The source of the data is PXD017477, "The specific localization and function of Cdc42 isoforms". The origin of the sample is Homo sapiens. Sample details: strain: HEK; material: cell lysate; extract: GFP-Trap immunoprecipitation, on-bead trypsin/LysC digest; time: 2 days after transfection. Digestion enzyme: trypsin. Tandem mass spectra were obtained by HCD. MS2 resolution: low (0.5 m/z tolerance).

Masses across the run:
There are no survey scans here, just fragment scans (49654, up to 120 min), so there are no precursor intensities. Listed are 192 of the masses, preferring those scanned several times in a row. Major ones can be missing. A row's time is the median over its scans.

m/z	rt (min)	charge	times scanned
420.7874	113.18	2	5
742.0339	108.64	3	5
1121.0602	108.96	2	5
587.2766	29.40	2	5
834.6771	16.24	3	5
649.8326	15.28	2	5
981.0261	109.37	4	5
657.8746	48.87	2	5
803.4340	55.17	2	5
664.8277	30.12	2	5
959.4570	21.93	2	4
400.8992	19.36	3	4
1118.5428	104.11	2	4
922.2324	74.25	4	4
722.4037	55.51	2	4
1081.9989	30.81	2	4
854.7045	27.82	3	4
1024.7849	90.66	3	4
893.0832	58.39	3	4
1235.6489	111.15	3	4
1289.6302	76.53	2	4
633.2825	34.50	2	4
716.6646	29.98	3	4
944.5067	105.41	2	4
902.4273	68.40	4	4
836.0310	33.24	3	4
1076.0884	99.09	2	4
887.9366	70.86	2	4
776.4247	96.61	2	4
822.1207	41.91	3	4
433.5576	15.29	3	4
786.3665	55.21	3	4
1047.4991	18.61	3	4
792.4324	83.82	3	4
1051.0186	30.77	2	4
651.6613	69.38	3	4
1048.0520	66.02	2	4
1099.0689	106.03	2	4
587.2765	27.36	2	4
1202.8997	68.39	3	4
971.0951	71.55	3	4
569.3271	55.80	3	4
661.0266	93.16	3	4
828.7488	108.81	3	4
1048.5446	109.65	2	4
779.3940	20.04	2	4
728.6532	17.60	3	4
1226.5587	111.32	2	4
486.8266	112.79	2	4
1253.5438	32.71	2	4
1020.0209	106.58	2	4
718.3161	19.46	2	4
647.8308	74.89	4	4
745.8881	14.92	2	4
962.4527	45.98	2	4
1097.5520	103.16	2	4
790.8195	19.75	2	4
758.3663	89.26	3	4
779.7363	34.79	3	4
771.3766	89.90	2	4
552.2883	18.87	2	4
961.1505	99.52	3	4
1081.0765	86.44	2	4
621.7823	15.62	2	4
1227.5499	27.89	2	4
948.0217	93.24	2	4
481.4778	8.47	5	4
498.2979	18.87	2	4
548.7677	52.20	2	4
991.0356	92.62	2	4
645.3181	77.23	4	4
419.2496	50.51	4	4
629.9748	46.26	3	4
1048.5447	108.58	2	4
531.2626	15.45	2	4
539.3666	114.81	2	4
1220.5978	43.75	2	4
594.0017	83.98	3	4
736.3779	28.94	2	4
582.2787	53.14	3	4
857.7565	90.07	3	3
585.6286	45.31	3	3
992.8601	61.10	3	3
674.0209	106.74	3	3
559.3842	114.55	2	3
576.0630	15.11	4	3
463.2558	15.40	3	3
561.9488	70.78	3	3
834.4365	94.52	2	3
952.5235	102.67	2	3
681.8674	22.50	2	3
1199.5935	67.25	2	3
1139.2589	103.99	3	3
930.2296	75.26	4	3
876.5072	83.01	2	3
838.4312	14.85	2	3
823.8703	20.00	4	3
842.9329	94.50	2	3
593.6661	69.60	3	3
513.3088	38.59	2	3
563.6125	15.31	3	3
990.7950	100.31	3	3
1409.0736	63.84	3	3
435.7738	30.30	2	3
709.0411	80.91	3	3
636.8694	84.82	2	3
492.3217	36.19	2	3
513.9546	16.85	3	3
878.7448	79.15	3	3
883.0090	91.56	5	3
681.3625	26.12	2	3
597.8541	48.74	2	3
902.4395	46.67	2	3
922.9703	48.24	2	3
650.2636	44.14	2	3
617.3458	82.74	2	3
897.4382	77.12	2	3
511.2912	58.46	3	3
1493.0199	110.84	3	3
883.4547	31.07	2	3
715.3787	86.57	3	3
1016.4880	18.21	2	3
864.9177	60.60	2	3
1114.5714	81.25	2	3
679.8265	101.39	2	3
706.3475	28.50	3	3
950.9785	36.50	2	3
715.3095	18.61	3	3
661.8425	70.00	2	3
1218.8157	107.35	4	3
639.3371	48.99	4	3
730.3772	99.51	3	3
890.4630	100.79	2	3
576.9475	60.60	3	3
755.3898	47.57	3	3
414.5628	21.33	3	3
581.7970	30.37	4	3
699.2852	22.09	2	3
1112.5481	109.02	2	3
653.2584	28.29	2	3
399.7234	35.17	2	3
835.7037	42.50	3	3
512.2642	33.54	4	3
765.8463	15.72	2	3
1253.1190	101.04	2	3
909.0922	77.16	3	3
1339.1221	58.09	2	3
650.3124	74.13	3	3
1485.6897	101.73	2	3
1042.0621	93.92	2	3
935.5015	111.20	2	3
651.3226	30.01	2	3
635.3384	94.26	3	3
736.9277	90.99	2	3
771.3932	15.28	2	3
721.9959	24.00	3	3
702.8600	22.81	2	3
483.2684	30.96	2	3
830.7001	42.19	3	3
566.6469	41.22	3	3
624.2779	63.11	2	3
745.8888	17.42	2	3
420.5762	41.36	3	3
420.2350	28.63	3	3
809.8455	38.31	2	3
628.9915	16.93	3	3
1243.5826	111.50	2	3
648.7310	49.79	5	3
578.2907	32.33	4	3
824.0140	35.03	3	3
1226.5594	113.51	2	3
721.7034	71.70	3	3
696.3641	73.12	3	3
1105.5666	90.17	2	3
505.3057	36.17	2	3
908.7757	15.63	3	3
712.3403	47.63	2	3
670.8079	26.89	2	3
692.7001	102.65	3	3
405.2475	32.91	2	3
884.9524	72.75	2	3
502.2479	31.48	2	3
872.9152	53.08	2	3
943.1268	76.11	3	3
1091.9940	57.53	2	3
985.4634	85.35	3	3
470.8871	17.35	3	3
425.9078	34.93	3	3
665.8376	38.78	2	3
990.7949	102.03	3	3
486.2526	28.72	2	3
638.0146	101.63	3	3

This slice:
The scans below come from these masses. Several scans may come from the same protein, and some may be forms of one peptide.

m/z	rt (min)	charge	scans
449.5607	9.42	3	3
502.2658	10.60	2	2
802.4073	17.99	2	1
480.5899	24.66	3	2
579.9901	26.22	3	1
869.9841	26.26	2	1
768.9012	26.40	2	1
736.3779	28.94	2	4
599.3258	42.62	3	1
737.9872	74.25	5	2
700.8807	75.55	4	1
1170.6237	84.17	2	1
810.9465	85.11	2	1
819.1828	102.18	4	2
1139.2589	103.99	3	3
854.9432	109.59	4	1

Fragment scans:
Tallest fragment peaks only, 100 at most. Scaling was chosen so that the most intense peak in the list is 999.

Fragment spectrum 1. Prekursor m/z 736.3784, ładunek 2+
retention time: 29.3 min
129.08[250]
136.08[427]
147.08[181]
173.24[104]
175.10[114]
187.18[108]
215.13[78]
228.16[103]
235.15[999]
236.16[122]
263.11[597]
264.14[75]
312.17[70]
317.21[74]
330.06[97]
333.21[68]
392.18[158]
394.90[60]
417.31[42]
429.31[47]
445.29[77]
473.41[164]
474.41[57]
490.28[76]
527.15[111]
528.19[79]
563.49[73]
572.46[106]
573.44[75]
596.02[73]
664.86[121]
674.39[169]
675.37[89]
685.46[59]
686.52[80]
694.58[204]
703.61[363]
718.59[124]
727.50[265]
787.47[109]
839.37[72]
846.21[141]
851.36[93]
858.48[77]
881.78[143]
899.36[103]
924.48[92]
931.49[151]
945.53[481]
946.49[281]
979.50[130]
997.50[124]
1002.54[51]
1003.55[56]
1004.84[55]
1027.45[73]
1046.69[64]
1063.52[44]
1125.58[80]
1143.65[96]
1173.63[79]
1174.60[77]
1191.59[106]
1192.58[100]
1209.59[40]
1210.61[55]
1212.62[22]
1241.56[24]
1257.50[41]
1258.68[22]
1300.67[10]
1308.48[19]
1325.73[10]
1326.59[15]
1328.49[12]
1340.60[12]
Proposed peptide: YVEC[+31.9898]SALTQKGLK [0.40]
Protein: Cell division control protein 42 homolog (CDC42, P60953) (or a close relative), if the peptide is right
Assigned peaks:
mz,ion
129.08,y1-18
147.08,y1
235.15,a2
263.11,b2
317.21,y3
392.18,b3
445.29,y4
473.41,y9^2+
527.15,b4
674.39,y6
675.37,y6 isotope
727.50,parent-18^2+
787.47,y7
858.48,y8
899.36,b8
945.53,y9
946.49,y9 isotope
1027.45,b9
1063.52,y10-17
1191.59,y11-18
1209.59,y11
1212.62,b11
1325.73,b12

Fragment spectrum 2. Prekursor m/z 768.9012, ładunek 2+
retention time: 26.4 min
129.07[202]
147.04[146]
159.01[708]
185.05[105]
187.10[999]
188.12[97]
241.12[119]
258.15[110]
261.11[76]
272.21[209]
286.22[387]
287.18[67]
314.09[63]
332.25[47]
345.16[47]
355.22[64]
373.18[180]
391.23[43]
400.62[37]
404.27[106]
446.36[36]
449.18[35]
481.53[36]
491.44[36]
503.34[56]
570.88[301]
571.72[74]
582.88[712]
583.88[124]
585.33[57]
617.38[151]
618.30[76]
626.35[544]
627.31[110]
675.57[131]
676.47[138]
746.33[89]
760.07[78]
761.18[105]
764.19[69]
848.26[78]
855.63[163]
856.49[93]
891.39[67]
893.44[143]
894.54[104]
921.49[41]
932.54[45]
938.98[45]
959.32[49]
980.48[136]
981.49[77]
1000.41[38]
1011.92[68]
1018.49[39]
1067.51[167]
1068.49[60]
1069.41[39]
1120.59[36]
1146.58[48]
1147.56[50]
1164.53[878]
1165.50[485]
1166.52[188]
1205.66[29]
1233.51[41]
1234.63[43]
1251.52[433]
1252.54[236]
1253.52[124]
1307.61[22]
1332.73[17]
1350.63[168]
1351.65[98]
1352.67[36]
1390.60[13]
Proposed peptide: SVVSPSSFENVKEK [0.99]
Protein: Cell division control protein 42 homolog (CDC42, P60953)
Assigned peaks:
mz,ion
129.07,y1-18
147.04,y1
159.01,a2
187.10,b2
258.15,a3 or y2-18
286.22,b3
345.16,a4
355.22,b4-18
373.18,b4
404.27,y3
503.34,y4
582.88,y10^2+
617.38,y5
618.30,y5 isotope
626.35,y11^2+
746.33,y6
760.07,parent-18^2+
893.44,y7
894.54,y7 isotope
980.48,y8
981.49,y8 isotope
1067.51,y9
1068.49,y9 isotope
1146.58,y10-18
1147.56,y10-17
1164.53,y10
1165.50,y10 isotope
1234.63,y11-17
1251.52,y11
1252.54,y11 isotope
1332.73,y12-18
1350.63,y12
1351.65,y12 isotope
1390.60,b13

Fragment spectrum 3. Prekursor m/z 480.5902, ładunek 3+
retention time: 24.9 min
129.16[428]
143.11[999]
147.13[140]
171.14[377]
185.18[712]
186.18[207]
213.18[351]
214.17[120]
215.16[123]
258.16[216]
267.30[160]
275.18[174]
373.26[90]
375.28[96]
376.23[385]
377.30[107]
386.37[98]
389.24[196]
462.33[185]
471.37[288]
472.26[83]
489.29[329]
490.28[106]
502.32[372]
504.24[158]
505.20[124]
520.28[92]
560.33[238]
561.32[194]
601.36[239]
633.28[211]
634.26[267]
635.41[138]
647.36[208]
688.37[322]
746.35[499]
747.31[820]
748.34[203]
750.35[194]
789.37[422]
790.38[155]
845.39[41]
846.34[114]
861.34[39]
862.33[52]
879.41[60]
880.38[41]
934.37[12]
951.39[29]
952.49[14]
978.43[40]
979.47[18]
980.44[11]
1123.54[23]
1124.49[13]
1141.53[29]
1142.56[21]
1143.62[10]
Proposed peptide: AVKYVECSALTQK [0.90]
Protein: Cell division control protein 42 homolog (CDC42, P60953)
Assigned peaks:
mz,ion
129.16,y1-18
143.11,a2
147.13,y1
171.14,b2
258.16,y2-17
275.18,y2
376.23,y3
377.30,y3 isotope
462.33,b4
471.37,y4-18
489.29,y4
490.28,y4 isotope
560.33,y5
647.36,y6 or b12^2+
750.35,y7
861.34,y8-18
879.41,y8
951.39,b9
952.49,b9 isotope
978.43,y9
979.47,y9 isotope
1123.54,y10-18
1124.49,y10-18 isotope
1141.53,y10
1142.56,y10 isotope

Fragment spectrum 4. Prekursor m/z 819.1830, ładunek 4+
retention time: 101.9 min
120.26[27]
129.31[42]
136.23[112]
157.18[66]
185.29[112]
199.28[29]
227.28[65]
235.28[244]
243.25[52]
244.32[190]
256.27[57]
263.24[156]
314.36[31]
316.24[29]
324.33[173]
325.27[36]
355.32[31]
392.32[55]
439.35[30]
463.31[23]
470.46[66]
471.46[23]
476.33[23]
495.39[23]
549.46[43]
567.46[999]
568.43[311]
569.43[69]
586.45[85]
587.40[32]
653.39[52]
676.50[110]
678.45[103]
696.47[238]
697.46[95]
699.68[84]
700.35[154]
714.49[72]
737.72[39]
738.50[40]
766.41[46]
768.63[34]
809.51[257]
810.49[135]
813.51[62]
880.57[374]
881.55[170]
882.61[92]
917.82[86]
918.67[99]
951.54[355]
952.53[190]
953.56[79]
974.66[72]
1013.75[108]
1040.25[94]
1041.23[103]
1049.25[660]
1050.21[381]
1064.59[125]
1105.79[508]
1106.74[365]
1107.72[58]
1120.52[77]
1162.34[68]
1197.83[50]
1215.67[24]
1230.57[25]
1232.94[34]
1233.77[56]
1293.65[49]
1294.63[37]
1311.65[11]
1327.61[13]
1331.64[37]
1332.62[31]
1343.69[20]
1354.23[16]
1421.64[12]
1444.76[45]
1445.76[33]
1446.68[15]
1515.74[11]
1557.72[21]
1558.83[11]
Proposed peptide: YVECSALTQKGLKNVFDEAILAALEPPEPK [0.90]
Protein: Cell division control protein 42 homolog (CDC42, P60953)
Assigned peaks:
mz,ion
120.26,Imm-F
136.23,Imm-Y
235.28,a2
244.32,y2
263.24,b2
355.32,y3-18
392.32,b3
470.46,y4
471.46,y4 isotope
476.33,y9^2+
495.39,b4
549.46,y5-18
567.46,y5
568.43,y5 isotope
653.39,b6
676.50,b18^3+
678.45,y6-18
696.47,y6
697.46,y6 isotope
766.41,b7
768.63,b14^2+
809.51,y7
810.49,y7 isotope
880.57,y8
881.55,y8 isotope
951.54,y9
952.53,y9 isotope
1013.75,b18^2+
1040.25,b19-18^2+
1049.25,b19^2+
1064.59,y10
1105.79,b20^2+
1162.34,b21^2+
1197.83,b22^2+
1293.65,b12
1294.63,b12 isotope

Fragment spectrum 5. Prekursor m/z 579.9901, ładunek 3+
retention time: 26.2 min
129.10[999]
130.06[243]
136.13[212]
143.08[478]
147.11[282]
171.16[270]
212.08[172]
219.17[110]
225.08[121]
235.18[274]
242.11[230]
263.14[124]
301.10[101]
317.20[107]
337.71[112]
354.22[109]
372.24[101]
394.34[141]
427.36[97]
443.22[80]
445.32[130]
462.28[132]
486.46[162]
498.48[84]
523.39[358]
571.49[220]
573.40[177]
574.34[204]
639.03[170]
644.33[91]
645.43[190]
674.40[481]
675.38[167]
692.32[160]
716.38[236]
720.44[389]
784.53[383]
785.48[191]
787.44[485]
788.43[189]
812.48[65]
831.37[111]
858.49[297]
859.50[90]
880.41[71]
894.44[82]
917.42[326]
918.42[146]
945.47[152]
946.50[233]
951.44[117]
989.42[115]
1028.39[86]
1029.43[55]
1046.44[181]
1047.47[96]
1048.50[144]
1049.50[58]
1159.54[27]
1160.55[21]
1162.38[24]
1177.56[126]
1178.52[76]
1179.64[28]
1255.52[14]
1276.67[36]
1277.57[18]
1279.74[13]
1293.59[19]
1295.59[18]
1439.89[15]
Against scan 3, this peptide measures about 298.20 Da heavier. Shared peaks include scan 3's b2, b4, b9 and y1. Shifted by that mass: that scan's y2 to 573.40 (y5 here), y3 to 674.40 (y6 here), y4 to 787.44 (y7 here), y5 to 858.49 (y8 here), y7 to 1048.50 (y10 here).
Proposed peptide: AVKYVECSALTQKGLK [0.90]
Protein: Cell division control protein 42 homolog (CDC42, P60953)
Assigned peaks:
mz,ion
129.10,y1-18
136.13,Imm-Y
143.08,a2
147.11,y1
171.16,b2
242.11,y2-18
317.20,y3
337.71,y6^2+
394.34,y7^2+
427.36,y4-18
445.32,y4
462.28,b4
523.39,y14^3+
573.40,y5
639.03,y12^2+
674.40,y6
675.38,y6 isotope
720.44,y13^2+
784.53,y14^2+
787.44,y7
788.43,y7 isotope
858.49,y8
859.50,y8 isotope
880.41,b8
945.47,y9
951.44,b9
1048.50,y10
1049.50,y10 isotope
1159.54,y11-18
1177.56,y11
1178.52,y11 isotope
1276.67,y12
1277.57,y12 isotope
1293.59,b12
1439.89,y13

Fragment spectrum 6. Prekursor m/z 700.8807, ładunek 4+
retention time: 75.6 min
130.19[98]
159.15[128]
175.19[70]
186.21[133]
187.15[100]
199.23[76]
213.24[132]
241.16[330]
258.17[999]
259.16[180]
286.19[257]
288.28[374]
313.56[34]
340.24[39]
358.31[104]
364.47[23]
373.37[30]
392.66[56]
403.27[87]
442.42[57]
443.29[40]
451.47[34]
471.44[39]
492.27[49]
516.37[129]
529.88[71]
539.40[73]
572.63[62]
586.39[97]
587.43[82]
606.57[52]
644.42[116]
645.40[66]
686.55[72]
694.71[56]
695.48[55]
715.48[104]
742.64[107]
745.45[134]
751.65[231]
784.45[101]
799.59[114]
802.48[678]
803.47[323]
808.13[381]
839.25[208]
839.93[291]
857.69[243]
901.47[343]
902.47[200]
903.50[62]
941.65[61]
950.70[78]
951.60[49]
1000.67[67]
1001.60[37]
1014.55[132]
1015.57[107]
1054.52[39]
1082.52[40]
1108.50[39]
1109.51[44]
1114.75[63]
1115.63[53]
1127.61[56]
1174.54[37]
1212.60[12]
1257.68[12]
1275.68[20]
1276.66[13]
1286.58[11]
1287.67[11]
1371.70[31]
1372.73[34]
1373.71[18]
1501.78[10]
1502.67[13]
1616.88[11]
Proposed peptide: WVPEITHHCPKTPFLLVGTQIDLR [0.90]
Protein: Cell division control protein 42 homolog (CDC42, P60953)
Assigned peaks:
mz,ion
159.15,Imm-W
175.19,y1
258.17,a2
286.19,b2
288.28,y2
373.37,y6^2+
403.27,y3
451.47,y8^2+
516.37,y4
644.42,y5
715.48,b12^2+
745.45,y6
784.45,y7-18
802.48,y7
803.47,y7 isotope
839.25,y22^3+
901.47,y8
902.47,y8 isotope
941.65,b16-18^2+
950.70,b16^2+
1014.55,y9
1015.57,y9 isotope
1127.61,y10
1371.70,y12

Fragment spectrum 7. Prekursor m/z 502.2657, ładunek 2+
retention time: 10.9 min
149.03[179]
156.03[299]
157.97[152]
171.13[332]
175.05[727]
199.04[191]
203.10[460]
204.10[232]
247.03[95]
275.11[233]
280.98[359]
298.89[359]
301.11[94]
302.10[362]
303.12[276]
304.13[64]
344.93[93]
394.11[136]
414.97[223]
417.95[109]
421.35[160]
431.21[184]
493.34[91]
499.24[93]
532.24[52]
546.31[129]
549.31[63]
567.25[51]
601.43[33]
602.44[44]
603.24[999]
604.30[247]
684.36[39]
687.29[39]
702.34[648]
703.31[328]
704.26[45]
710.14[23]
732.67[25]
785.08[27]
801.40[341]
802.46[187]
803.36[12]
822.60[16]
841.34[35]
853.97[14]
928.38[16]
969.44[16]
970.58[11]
Proposed peptide: CVVVGDGAVGK [0.90]
Protein: Cell division control protein 42 homolog (CDC42, P60953) (or a close relative)
Assigned peaks:
mz,ion
175.05,a2
203.10,b2
204.10,y2
302.10,b3
303.12,y3
431.21,y5
493.34,parent-18^2+
546.31,y6
603.24,y7
604.30,y7 isotope
684.36,y8-18
702.34,y8
703.31,y8 isotope
801.40,y9
802.46,y9 isotope

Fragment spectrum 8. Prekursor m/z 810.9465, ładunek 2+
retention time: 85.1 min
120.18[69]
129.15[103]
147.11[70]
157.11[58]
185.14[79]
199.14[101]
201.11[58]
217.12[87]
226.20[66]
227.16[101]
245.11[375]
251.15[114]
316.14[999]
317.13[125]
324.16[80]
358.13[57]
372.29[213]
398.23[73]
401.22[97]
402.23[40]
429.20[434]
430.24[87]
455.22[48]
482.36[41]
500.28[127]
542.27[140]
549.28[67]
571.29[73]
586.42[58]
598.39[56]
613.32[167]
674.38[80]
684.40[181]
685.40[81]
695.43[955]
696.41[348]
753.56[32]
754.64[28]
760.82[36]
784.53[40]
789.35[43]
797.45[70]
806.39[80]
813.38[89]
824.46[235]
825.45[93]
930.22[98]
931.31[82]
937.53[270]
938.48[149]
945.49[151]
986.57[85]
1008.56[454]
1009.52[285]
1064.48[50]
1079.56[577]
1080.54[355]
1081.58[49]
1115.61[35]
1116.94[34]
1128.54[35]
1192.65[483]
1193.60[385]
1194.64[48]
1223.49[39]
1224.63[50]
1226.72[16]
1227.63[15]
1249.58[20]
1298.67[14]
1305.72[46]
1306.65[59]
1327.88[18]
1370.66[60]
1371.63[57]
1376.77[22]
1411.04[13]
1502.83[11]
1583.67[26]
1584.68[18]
Proposed peptide: DEAILAALEPPEPKK [0.99]
Protein: Cell division control protein 42 homolog (CDC42, P60953)
Assigned peaks:
mz,ion
129.15,y1-18
147.11,y1
217.12,a2
227.16,b2-18
245.11,b2
316.14,b3
372.29,y3
401.22,a4
429.20,b4
430.24,b4 isotope
542.27,b5
598.39,y5
613.32,b6
684.40,b7
685.40,b7 isotope
695.43,y6
696.41,y6 isotope
753.56,y14^2+
797.45,b8
806.39,y7-18
824.46,y7
825.45,y7 isotope
937.53,y8
938.48,y8 isotope
1008.56,y9
1009.52,y9 isotope
1079.56,y10
1080.54,y10 isotope
1192.65,y11
1193.60,y11 isotope
1249.58,b12
1305.72,y12
1376.77,y13

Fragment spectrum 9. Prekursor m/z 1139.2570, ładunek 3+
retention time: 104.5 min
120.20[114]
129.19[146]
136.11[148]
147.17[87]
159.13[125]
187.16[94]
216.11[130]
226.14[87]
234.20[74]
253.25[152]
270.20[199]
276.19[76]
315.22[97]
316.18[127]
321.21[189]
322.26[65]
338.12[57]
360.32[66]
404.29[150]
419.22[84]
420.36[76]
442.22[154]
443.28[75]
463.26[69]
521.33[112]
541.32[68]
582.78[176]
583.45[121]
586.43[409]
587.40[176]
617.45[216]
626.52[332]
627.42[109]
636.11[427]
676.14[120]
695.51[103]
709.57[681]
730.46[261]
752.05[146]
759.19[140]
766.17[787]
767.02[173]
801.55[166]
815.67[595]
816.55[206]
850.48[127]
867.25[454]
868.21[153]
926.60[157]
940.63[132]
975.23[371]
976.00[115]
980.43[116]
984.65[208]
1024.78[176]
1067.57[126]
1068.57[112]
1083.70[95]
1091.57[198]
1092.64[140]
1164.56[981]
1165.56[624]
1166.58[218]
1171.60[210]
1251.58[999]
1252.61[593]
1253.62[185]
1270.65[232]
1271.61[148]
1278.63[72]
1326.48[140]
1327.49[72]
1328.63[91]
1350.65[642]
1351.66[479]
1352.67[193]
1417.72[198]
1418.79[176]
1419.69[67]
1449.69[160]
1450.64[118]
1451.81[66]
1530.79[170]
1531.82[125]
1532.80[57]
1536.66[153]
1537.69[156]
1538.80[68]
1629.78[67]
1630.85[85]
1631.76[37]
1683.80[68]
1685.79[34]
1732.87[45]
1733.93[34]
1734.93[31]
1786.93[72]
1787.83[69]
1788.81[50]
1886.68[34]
Against scan 2, this peptide measures about 1878.96 Da heavier. Recurring here: that scan's y5, y8, y9, y10, y10^2+, y11, y11^2+ and y12.
Proposed peptide: LRPLSYPQTDVFLVCFSVVSPSSFENVKEK [0.90]
Protein: Cell division control protein 42 homolog (CDC42, P60953)
Assigned peaks:
mz,ion
120.20,Imm-F
136.11,Imm-Y
147.17,y1
270.20,b2
276.19,y2
404.29,y3
463.26,b4-17
582.78,y10^2+
586.43,b10^2+
617.45,y5
626.52,y11^2+
636.11,b11^2+
709.57,b12^2+
730.46,b6
766.17,b13^2+
815.67,b14^2+
867.25,b15^2+
940.63,b16^2+
975.23,b17-18^2+
980.43,y8
1067.57,y9
1164.56,y10
1165.56,y10 isotope
1171.60,b10
1251.58,y11
1252.61,y11 isotope
1270.65,b11
1271.61,b11 isotope
1350.65,y12
1351.66,y12 isotope
1417.72,b12
1418.79,b12 isotope
1449.69,y13
1450.64,y13 isotope
1530.79,b13
1531.82,b13 isotope
1536.66,y14
1537.69,y14 isotope
1629.78,b14
1683.80,y15
1732.87,b15
1733.93,b15 isotope
1786.93,y16
1787.83,y16 isotope

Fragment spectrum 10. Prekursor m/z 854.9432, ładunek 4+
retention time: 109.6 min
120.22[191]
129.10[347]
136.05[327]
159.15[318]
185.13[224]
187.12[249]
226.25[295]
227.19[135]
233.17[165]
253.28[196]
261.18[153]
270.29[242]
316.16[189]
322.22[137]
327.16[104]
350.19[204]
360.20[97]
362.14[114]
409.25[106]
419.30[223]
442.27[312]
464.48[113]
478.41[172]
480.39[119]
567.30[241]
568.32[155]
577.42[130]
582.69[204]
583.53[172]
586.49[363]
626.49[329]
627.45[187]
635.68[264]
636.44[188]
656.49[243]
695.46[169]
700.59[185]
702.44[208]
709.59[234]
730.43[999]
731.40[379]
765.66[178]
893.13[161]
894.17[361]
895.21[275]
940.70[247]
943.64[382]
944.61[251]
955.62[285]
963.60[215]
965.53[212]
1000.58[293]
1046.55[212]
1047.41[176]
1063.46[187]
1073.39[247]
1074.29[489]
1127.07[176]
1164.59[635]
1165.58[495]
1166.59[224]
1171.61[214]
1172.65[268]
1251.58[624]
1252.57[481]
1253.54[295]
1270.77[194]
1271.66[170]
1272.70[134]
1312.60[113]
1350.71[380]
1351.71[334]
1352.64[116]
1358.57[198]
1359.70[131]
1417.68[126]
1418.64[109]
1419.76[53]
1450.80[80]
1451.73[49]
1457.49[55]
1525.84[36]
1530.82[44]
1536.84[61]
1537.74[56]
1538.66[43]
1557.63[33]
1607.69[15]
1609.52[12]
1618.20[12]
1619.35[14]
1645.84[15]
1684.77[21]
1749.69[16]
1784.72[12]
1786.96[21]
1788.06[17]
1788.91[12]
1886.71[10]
Proposed peptide: no peptide assigned

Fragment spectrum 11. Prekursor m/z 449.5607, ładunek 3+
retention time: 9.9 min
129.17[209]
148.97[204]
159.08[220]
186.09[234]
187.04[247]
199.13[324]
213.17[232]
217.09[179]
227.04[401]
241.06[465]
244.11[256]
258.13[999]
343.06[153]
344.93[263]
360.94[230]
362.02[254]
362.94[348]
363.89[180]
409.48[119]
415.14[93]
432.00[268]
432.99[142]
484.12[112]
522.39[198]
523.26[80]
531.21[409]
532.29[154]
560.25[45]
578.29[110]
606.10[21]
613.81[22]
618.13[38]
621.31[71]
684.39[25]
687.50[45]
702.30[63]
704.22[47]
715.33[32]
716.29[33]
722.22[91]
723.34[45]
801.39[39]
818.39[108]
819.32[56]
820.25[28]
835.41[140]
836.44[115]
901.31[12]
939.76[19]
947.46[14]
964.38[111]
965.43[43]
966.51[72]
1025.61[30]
Proposed peptide: WVPEITHHCPK [0.90]
Protein: Cell division control protein 42 homolog (CDC42, P60953)
Assigned peaks:
mz,ion
129.17,y1-18
159.08,Imm-W
244.11,y2
258.13,a2
362.02,y6^2+
484.12,y4
522.39,y9-18^2+
531.21,y9^2+
621.31,y5
722.22,y6
723.34,y6 isotope
818.39,y7-17
819.32,y7-17 isotope
835.41,y7
964.38,y8
965.43,y8 isotope

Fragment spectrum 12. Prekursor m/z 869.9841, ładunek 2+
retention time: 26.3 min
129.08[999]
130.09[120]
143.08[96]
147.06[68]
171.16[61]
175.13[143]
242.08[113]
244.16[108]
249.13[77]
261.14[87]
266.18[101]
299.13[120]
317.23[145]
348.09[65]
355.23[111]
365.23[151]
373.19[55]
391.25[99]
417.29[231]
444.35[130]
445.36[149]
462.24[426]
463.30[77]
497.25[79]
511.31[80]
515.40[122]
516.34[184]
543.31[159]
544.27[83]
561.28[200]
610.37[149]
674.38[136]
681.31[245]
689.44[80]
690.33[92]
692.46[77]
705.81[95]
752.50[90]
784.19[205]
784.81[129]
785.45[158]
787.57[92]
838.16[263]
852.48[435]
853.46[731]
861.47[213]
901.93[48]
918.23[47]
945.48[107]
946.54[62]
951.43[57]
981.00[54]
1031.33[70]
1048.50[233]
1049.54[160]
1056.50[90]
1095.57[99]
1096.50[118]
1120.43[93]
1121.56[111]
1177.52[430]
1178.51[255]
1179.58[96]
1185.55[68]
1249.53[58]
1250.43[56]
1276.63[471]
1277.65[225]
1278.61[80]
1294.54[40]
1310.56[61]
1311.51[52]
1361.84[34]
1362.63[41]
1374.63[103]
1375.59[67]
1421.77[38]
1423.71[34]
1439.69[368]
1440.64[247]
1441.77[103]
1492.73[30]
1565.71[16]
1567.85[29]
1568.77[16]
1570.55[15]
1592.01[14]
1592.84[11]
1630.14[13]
Proposed peptide: AVKYVECSALTQKGLK isolated at M+1 [0.90]
Protein: Cell division control protein 42 homolog (CDC42, P60953)
Assigned peaks:
mz,ion
129.08,y1-18
143.08,a2
147.06,y1
171.16,b2
242.08,y2-18
299.13,b3
317.23,y3
444.35,b4-18
445.36,y4
462.24,b4
463.30,b4 isotope
543.31,b5-18
561.28,b5
674.38,y6
690.33,b6
945.48,y9
946.54,y9 isotope
951.43,b9
1048.50,y10
1049.54,y10 isotope
1177.52,y11
1178.51,y11 isotope
1276.63,y12
1277.65,y12 isotope
1439.69,y13
1440.64,y13 isotope
1567.85,y14
1568.77,y14 isotope

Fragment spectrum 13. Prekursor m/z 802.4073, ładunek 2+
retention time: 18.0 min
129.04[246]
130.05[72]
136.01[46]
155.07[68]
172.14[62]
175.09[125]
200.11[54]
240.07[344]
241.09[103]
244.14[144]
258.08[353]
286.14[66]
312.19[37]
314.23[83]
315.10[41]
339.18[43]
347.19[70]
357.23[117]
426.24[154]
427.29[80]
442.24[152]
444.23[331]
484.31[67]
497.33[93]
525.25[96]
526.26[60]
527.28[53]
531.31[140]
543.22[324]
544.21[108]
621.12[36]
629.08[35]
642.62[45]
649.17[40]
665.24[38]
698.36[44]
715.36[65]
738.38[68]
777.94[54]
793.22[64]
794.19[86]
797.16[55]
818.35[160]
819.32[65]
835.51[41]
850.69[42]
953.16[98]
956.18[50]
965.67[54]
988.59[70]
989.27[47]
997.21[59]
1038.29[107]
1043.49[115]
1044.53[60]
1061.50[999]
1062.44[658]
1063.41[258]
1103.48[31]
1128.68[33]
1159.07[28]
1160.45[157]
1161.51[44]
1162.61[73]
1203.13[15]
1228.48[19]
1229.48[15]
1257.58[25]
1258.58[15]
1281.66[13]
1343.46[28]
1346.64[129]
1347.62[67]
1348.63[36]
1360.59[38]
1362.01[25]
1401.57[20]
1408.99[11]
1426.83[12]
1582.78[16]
Relative to scan 11, this peptide measures about 257.14 Da heavier. Shared peaks include that scan's y2, y4, y5, y7 and y9^2+.
Proposed peptide: EKWVPEITHHCPK [0.90]
Protein: Cell division control protein 42 homolog (CDC42, P60953)
Assigned peaks:
mz,ion
129.04,y1-18
240.07,b2-18
244.14,y2
258.08,b2
347.19,y3
426.24,b3-18
444.23,b3
484.31,y4
525.25,b4-18
531.31,y9^2+
543.22,b4
544.21,b4 isotope
621.12,y5
794.19,parent-17^2+
818.35,y7-17
819.32,y7-17 isotope
835.51,y7
1043.49,y9-18
1061.50,y9
1062.44,y9 isotope
1103.48,b9-17
1160.45,y10
1161.51,y10 isotope
1257.58,b10
1258.58,b10 isotope
1346.64,y11
1347.62,y11 isotope
1360.59,b11

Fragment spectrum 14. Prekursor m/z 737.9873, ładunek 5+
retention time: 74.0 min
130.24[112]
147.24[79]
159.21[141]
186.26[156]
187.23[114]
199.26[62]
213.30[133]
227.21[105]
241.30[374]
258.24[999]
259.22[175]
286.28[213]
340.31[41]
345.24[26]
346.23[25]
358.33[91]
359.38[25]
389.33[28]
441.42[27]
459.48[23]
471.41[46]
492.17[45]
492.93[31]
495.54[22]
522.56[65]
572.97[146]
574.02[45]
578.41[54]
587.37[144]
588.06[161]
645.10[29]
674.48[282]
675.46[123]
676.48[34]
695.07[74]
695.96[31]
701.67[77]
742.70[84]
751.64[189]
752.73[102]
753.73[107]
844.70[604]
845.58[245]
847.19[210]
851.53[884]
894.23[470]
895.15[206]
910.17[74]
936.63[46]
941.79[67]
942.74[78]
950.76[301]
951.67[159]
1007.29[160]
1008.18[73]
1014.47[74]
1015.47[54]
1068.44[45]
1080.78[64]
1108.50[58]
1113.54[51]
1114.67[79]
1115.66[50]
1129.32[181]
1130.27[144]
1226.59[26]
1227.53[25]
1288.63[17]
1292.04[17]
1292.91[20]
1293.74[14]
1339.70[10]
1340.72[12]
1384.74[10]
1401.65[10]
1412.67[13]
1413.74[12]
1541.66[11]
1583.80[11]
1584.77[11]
Proposed peptide: WVPEITHHCPKTPFLLVGTQIDLRDDPSTIEK [0.90]
Protein: Cell division control protein 42 homolog (CDC42, P60953)
Assigned peaks:
mz,ion
147.24,y1
159.21,Imm-W
258.24,a2
286.28,b2
389.33,y3
587.37,y10^2+
645.10,y11^2+
674.48,y6
675.46,y6 isotope
844.70,y15^2+
894.23,y16^2+ or b15^2+
950.76,y17^2+ or b16^2+
1007.29,y18^2+
1080.78,y19^2+
1129.32,y20^2+
1288.63,y11

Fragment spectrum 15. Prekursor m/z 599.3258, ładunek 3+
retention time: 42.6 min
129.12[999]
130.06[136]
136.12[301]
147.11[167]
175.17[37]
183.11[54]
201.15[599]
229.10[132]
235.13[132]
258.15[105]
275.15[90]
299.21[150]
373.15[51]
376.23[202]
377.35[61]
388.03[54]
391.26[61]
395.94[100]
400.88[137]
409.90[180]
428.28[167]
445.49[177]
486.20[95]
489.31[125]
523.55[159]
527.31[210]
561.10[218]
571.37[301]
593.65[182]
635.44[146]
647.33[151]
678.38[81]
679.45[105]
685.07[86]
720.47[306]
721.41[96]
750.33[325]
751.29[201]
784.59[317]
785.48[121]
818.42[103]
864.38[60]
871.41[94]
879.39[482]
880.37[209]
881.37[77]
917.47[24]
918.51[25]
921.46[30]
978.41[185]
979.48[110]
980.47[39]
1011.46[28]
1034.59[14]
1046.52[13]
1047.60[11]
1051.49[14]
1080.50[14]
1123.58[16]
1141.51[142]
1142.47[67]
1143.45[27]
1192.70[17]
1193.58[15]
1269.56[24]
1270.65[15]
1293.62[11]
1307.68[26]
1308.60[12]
Compared with scan 3, the neutral mass is about 356.21 Da heavier. The peaks in common include scan 3's y1, y2, y3, y4, y7, y8, y9 and y10. Moved by the same mass: that scan's b2 to 527.31 (b5 here), b4 to 818.42 (b7 here), b9 to 1307.68 (b12 here).
Proposed peptide: DLKAVKYVECSALTQK [0.90]
Protein: Cell division control protein 42 homolog (CDC42, P60953)
Assigned peaks:
mz,ion
129.12,y1-18
136.12,Imm-Y
147.11,y1
201.15,a2
229.10,b2
258.15,y2-17
275.15,y2
376.23,y3
377.35,y3 isotope
409.90,b7^2+
428.28,b4
489.31,y4
523.55,y14^3+ or b9^2+
527.31,b5
561.10,y15^3+
571.37,y10^2+
593.65,parent-18^3+
635.44,y11^2+
647.33,y6
685.07,y12^2+
720.47,y13^2+
750.33,y7
751.29,y7 isotope
784.59,y14^2+
818.42,b7
879.39,y8
880.37,y8 isotope
917.47,b8
978.41,y9
979.48,y9 isotope
1046.52,b9
1047.60,b9 isotope
1141.51,y10
1142.47,y10 isotope
1269.56,y11
1270.65,y11 isotope
1307.68,b12
1308.60,b12 isotope

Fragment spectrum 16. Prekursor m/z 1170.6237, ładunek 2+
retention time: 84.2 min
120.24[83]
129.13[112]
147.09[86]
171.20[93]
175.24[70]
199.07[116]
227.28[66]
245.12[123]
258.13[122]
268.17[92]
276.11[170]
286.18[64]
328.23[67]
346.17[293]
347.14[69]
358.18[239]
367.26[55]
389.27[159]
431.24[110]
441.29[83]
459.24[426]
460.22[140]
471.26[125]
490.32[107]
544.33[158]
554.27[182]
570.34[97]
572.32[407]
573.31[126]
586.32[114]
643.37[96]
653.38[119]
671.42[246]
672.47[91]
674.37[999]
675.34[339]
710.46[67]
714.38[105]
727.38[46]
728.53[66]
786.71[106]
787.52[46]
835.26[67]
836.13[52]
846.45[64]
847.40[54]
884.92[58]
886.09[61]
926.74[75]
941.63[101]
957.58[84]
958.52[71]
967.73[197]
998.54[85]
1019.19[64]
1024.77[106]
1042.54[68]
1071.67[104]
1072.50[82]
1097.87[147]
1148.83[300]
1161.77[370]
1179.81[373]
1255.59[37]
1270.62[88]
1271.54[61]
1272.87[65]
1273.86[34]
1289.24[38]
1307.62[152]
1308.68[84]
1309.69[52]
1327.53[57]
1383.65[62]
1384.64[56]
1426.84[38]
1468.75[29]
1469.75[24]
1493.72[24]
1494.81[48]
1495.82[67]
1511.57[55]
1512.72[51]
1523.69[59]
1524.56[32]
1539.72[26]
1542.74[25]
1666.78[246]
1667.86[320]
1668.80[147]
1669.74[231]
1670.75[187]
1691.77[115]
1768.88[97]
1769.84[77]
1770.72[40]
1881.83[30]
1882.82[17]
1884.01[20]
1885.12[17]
Proposed peptide: TPFLLVGTQIDLRD(-h2o)DPSTIEK [0.40]; TPFLLVGTQIDLRDD(-h2o)PSTIEK [0.40]; TPFLLVGTQID(-h2o)LRDDPSTIEK [0.05]
Protein: Cell division control protein 42 homolog (CDC42, P60953)
Assigned peaks (best match):
mz,ion
120.24,Imm-F
129.13,y1-18
147.09,y1
171.20,a2
199.07,b2
258.13,y2-18
276.11,y2
328.23,b3-18
346.17,b3
389.27,y3
431.24,a4
441.29,b4-18
459.24,b4
460.22,b4 isotope
490.32,y4
544.33,a5
554.27,b5-18
572.32,b5
573.31,b5 isotope
643.37,a6
653.38,b6-18
671.42,b6
672.47,b6 isotope
674.37,y6
675.34,y6 isotope
710.46,b7-18
728.53,b7
884.92,y16^2+
941.63,y17^2+
957.58,b9
1042.54,y9
1071.67,y19^2+
1161.77,parent-18^2+
1270.62,y11
1271.54,y11 isotope
1383.65,y12
1384.64,y12 isotope
1426.84,a13
1493.72,y13-18
1494.81,y13-17
1666.78,b15
1669.74,y15
1670.75,y15 isotope
1768.88,y16
1769.84,y16 isotope
1881.83,y17
1882.82,y17 isotope

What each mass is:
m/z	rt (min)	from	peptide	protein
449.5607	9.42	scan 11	WVPEITHHCPK	CDC42
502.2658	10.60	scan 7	CVVVGDGAVGK	CDC42 (or a close relative)
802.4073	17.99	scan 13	EKWVPEITHHCPK	CDC42
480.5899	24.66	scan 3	AVKYVECSALTQK	CDC42
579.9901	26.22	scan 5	AVKYVECSALTQKGLK	CDC42
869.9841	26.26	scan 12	AVKYVECSALTQKGLK isolated at M+1	CDC42
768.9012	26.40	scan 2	SVVSPSSFENVKEK	CDC42
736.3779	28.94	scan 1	YVEC[+31.9898]SALTQKGLK (only a guess)	CDC42 (or a close relative), if the peptide is right
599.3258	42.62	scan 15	DLKAVKYVECSALTQK	CDC42
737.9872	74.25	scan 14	WVPEITHHCPKTPFLLVGTQIDLRDDPSTIEK	CDC42
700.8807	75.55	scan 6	WVPEITHHCPKTPFLLVGTQIDLR	CDC42
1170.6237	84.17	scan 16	TPFLLVGTQIDLRD(-h2o)DPSTIEK (site uncertain)	CDC42
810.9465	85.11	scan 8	DEAILAALEPPEPKK	CDC42
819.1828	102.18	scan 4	YVECSALTQKGLKNVFDEAILAALEPPEPK	CDC42
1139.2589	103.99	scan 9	LRPLSYPQTDVFLVCFSVVSPSSFENVKEK	CDC42
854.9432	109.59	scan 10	unassigned	-

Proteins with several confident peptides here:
- Scans 2, 3, 4, 5, 6, 7, 8, 9, 11, 12, 13, 14, 15 and 16: 13 peptides of Cell division control protein 42 homolog (CDC42, P60953). These scans cover residues 6-16, 67-128 and 148-184 of its 191 residues. 1 of the peptides could also come from a close relative. Scan 1 may belong here too.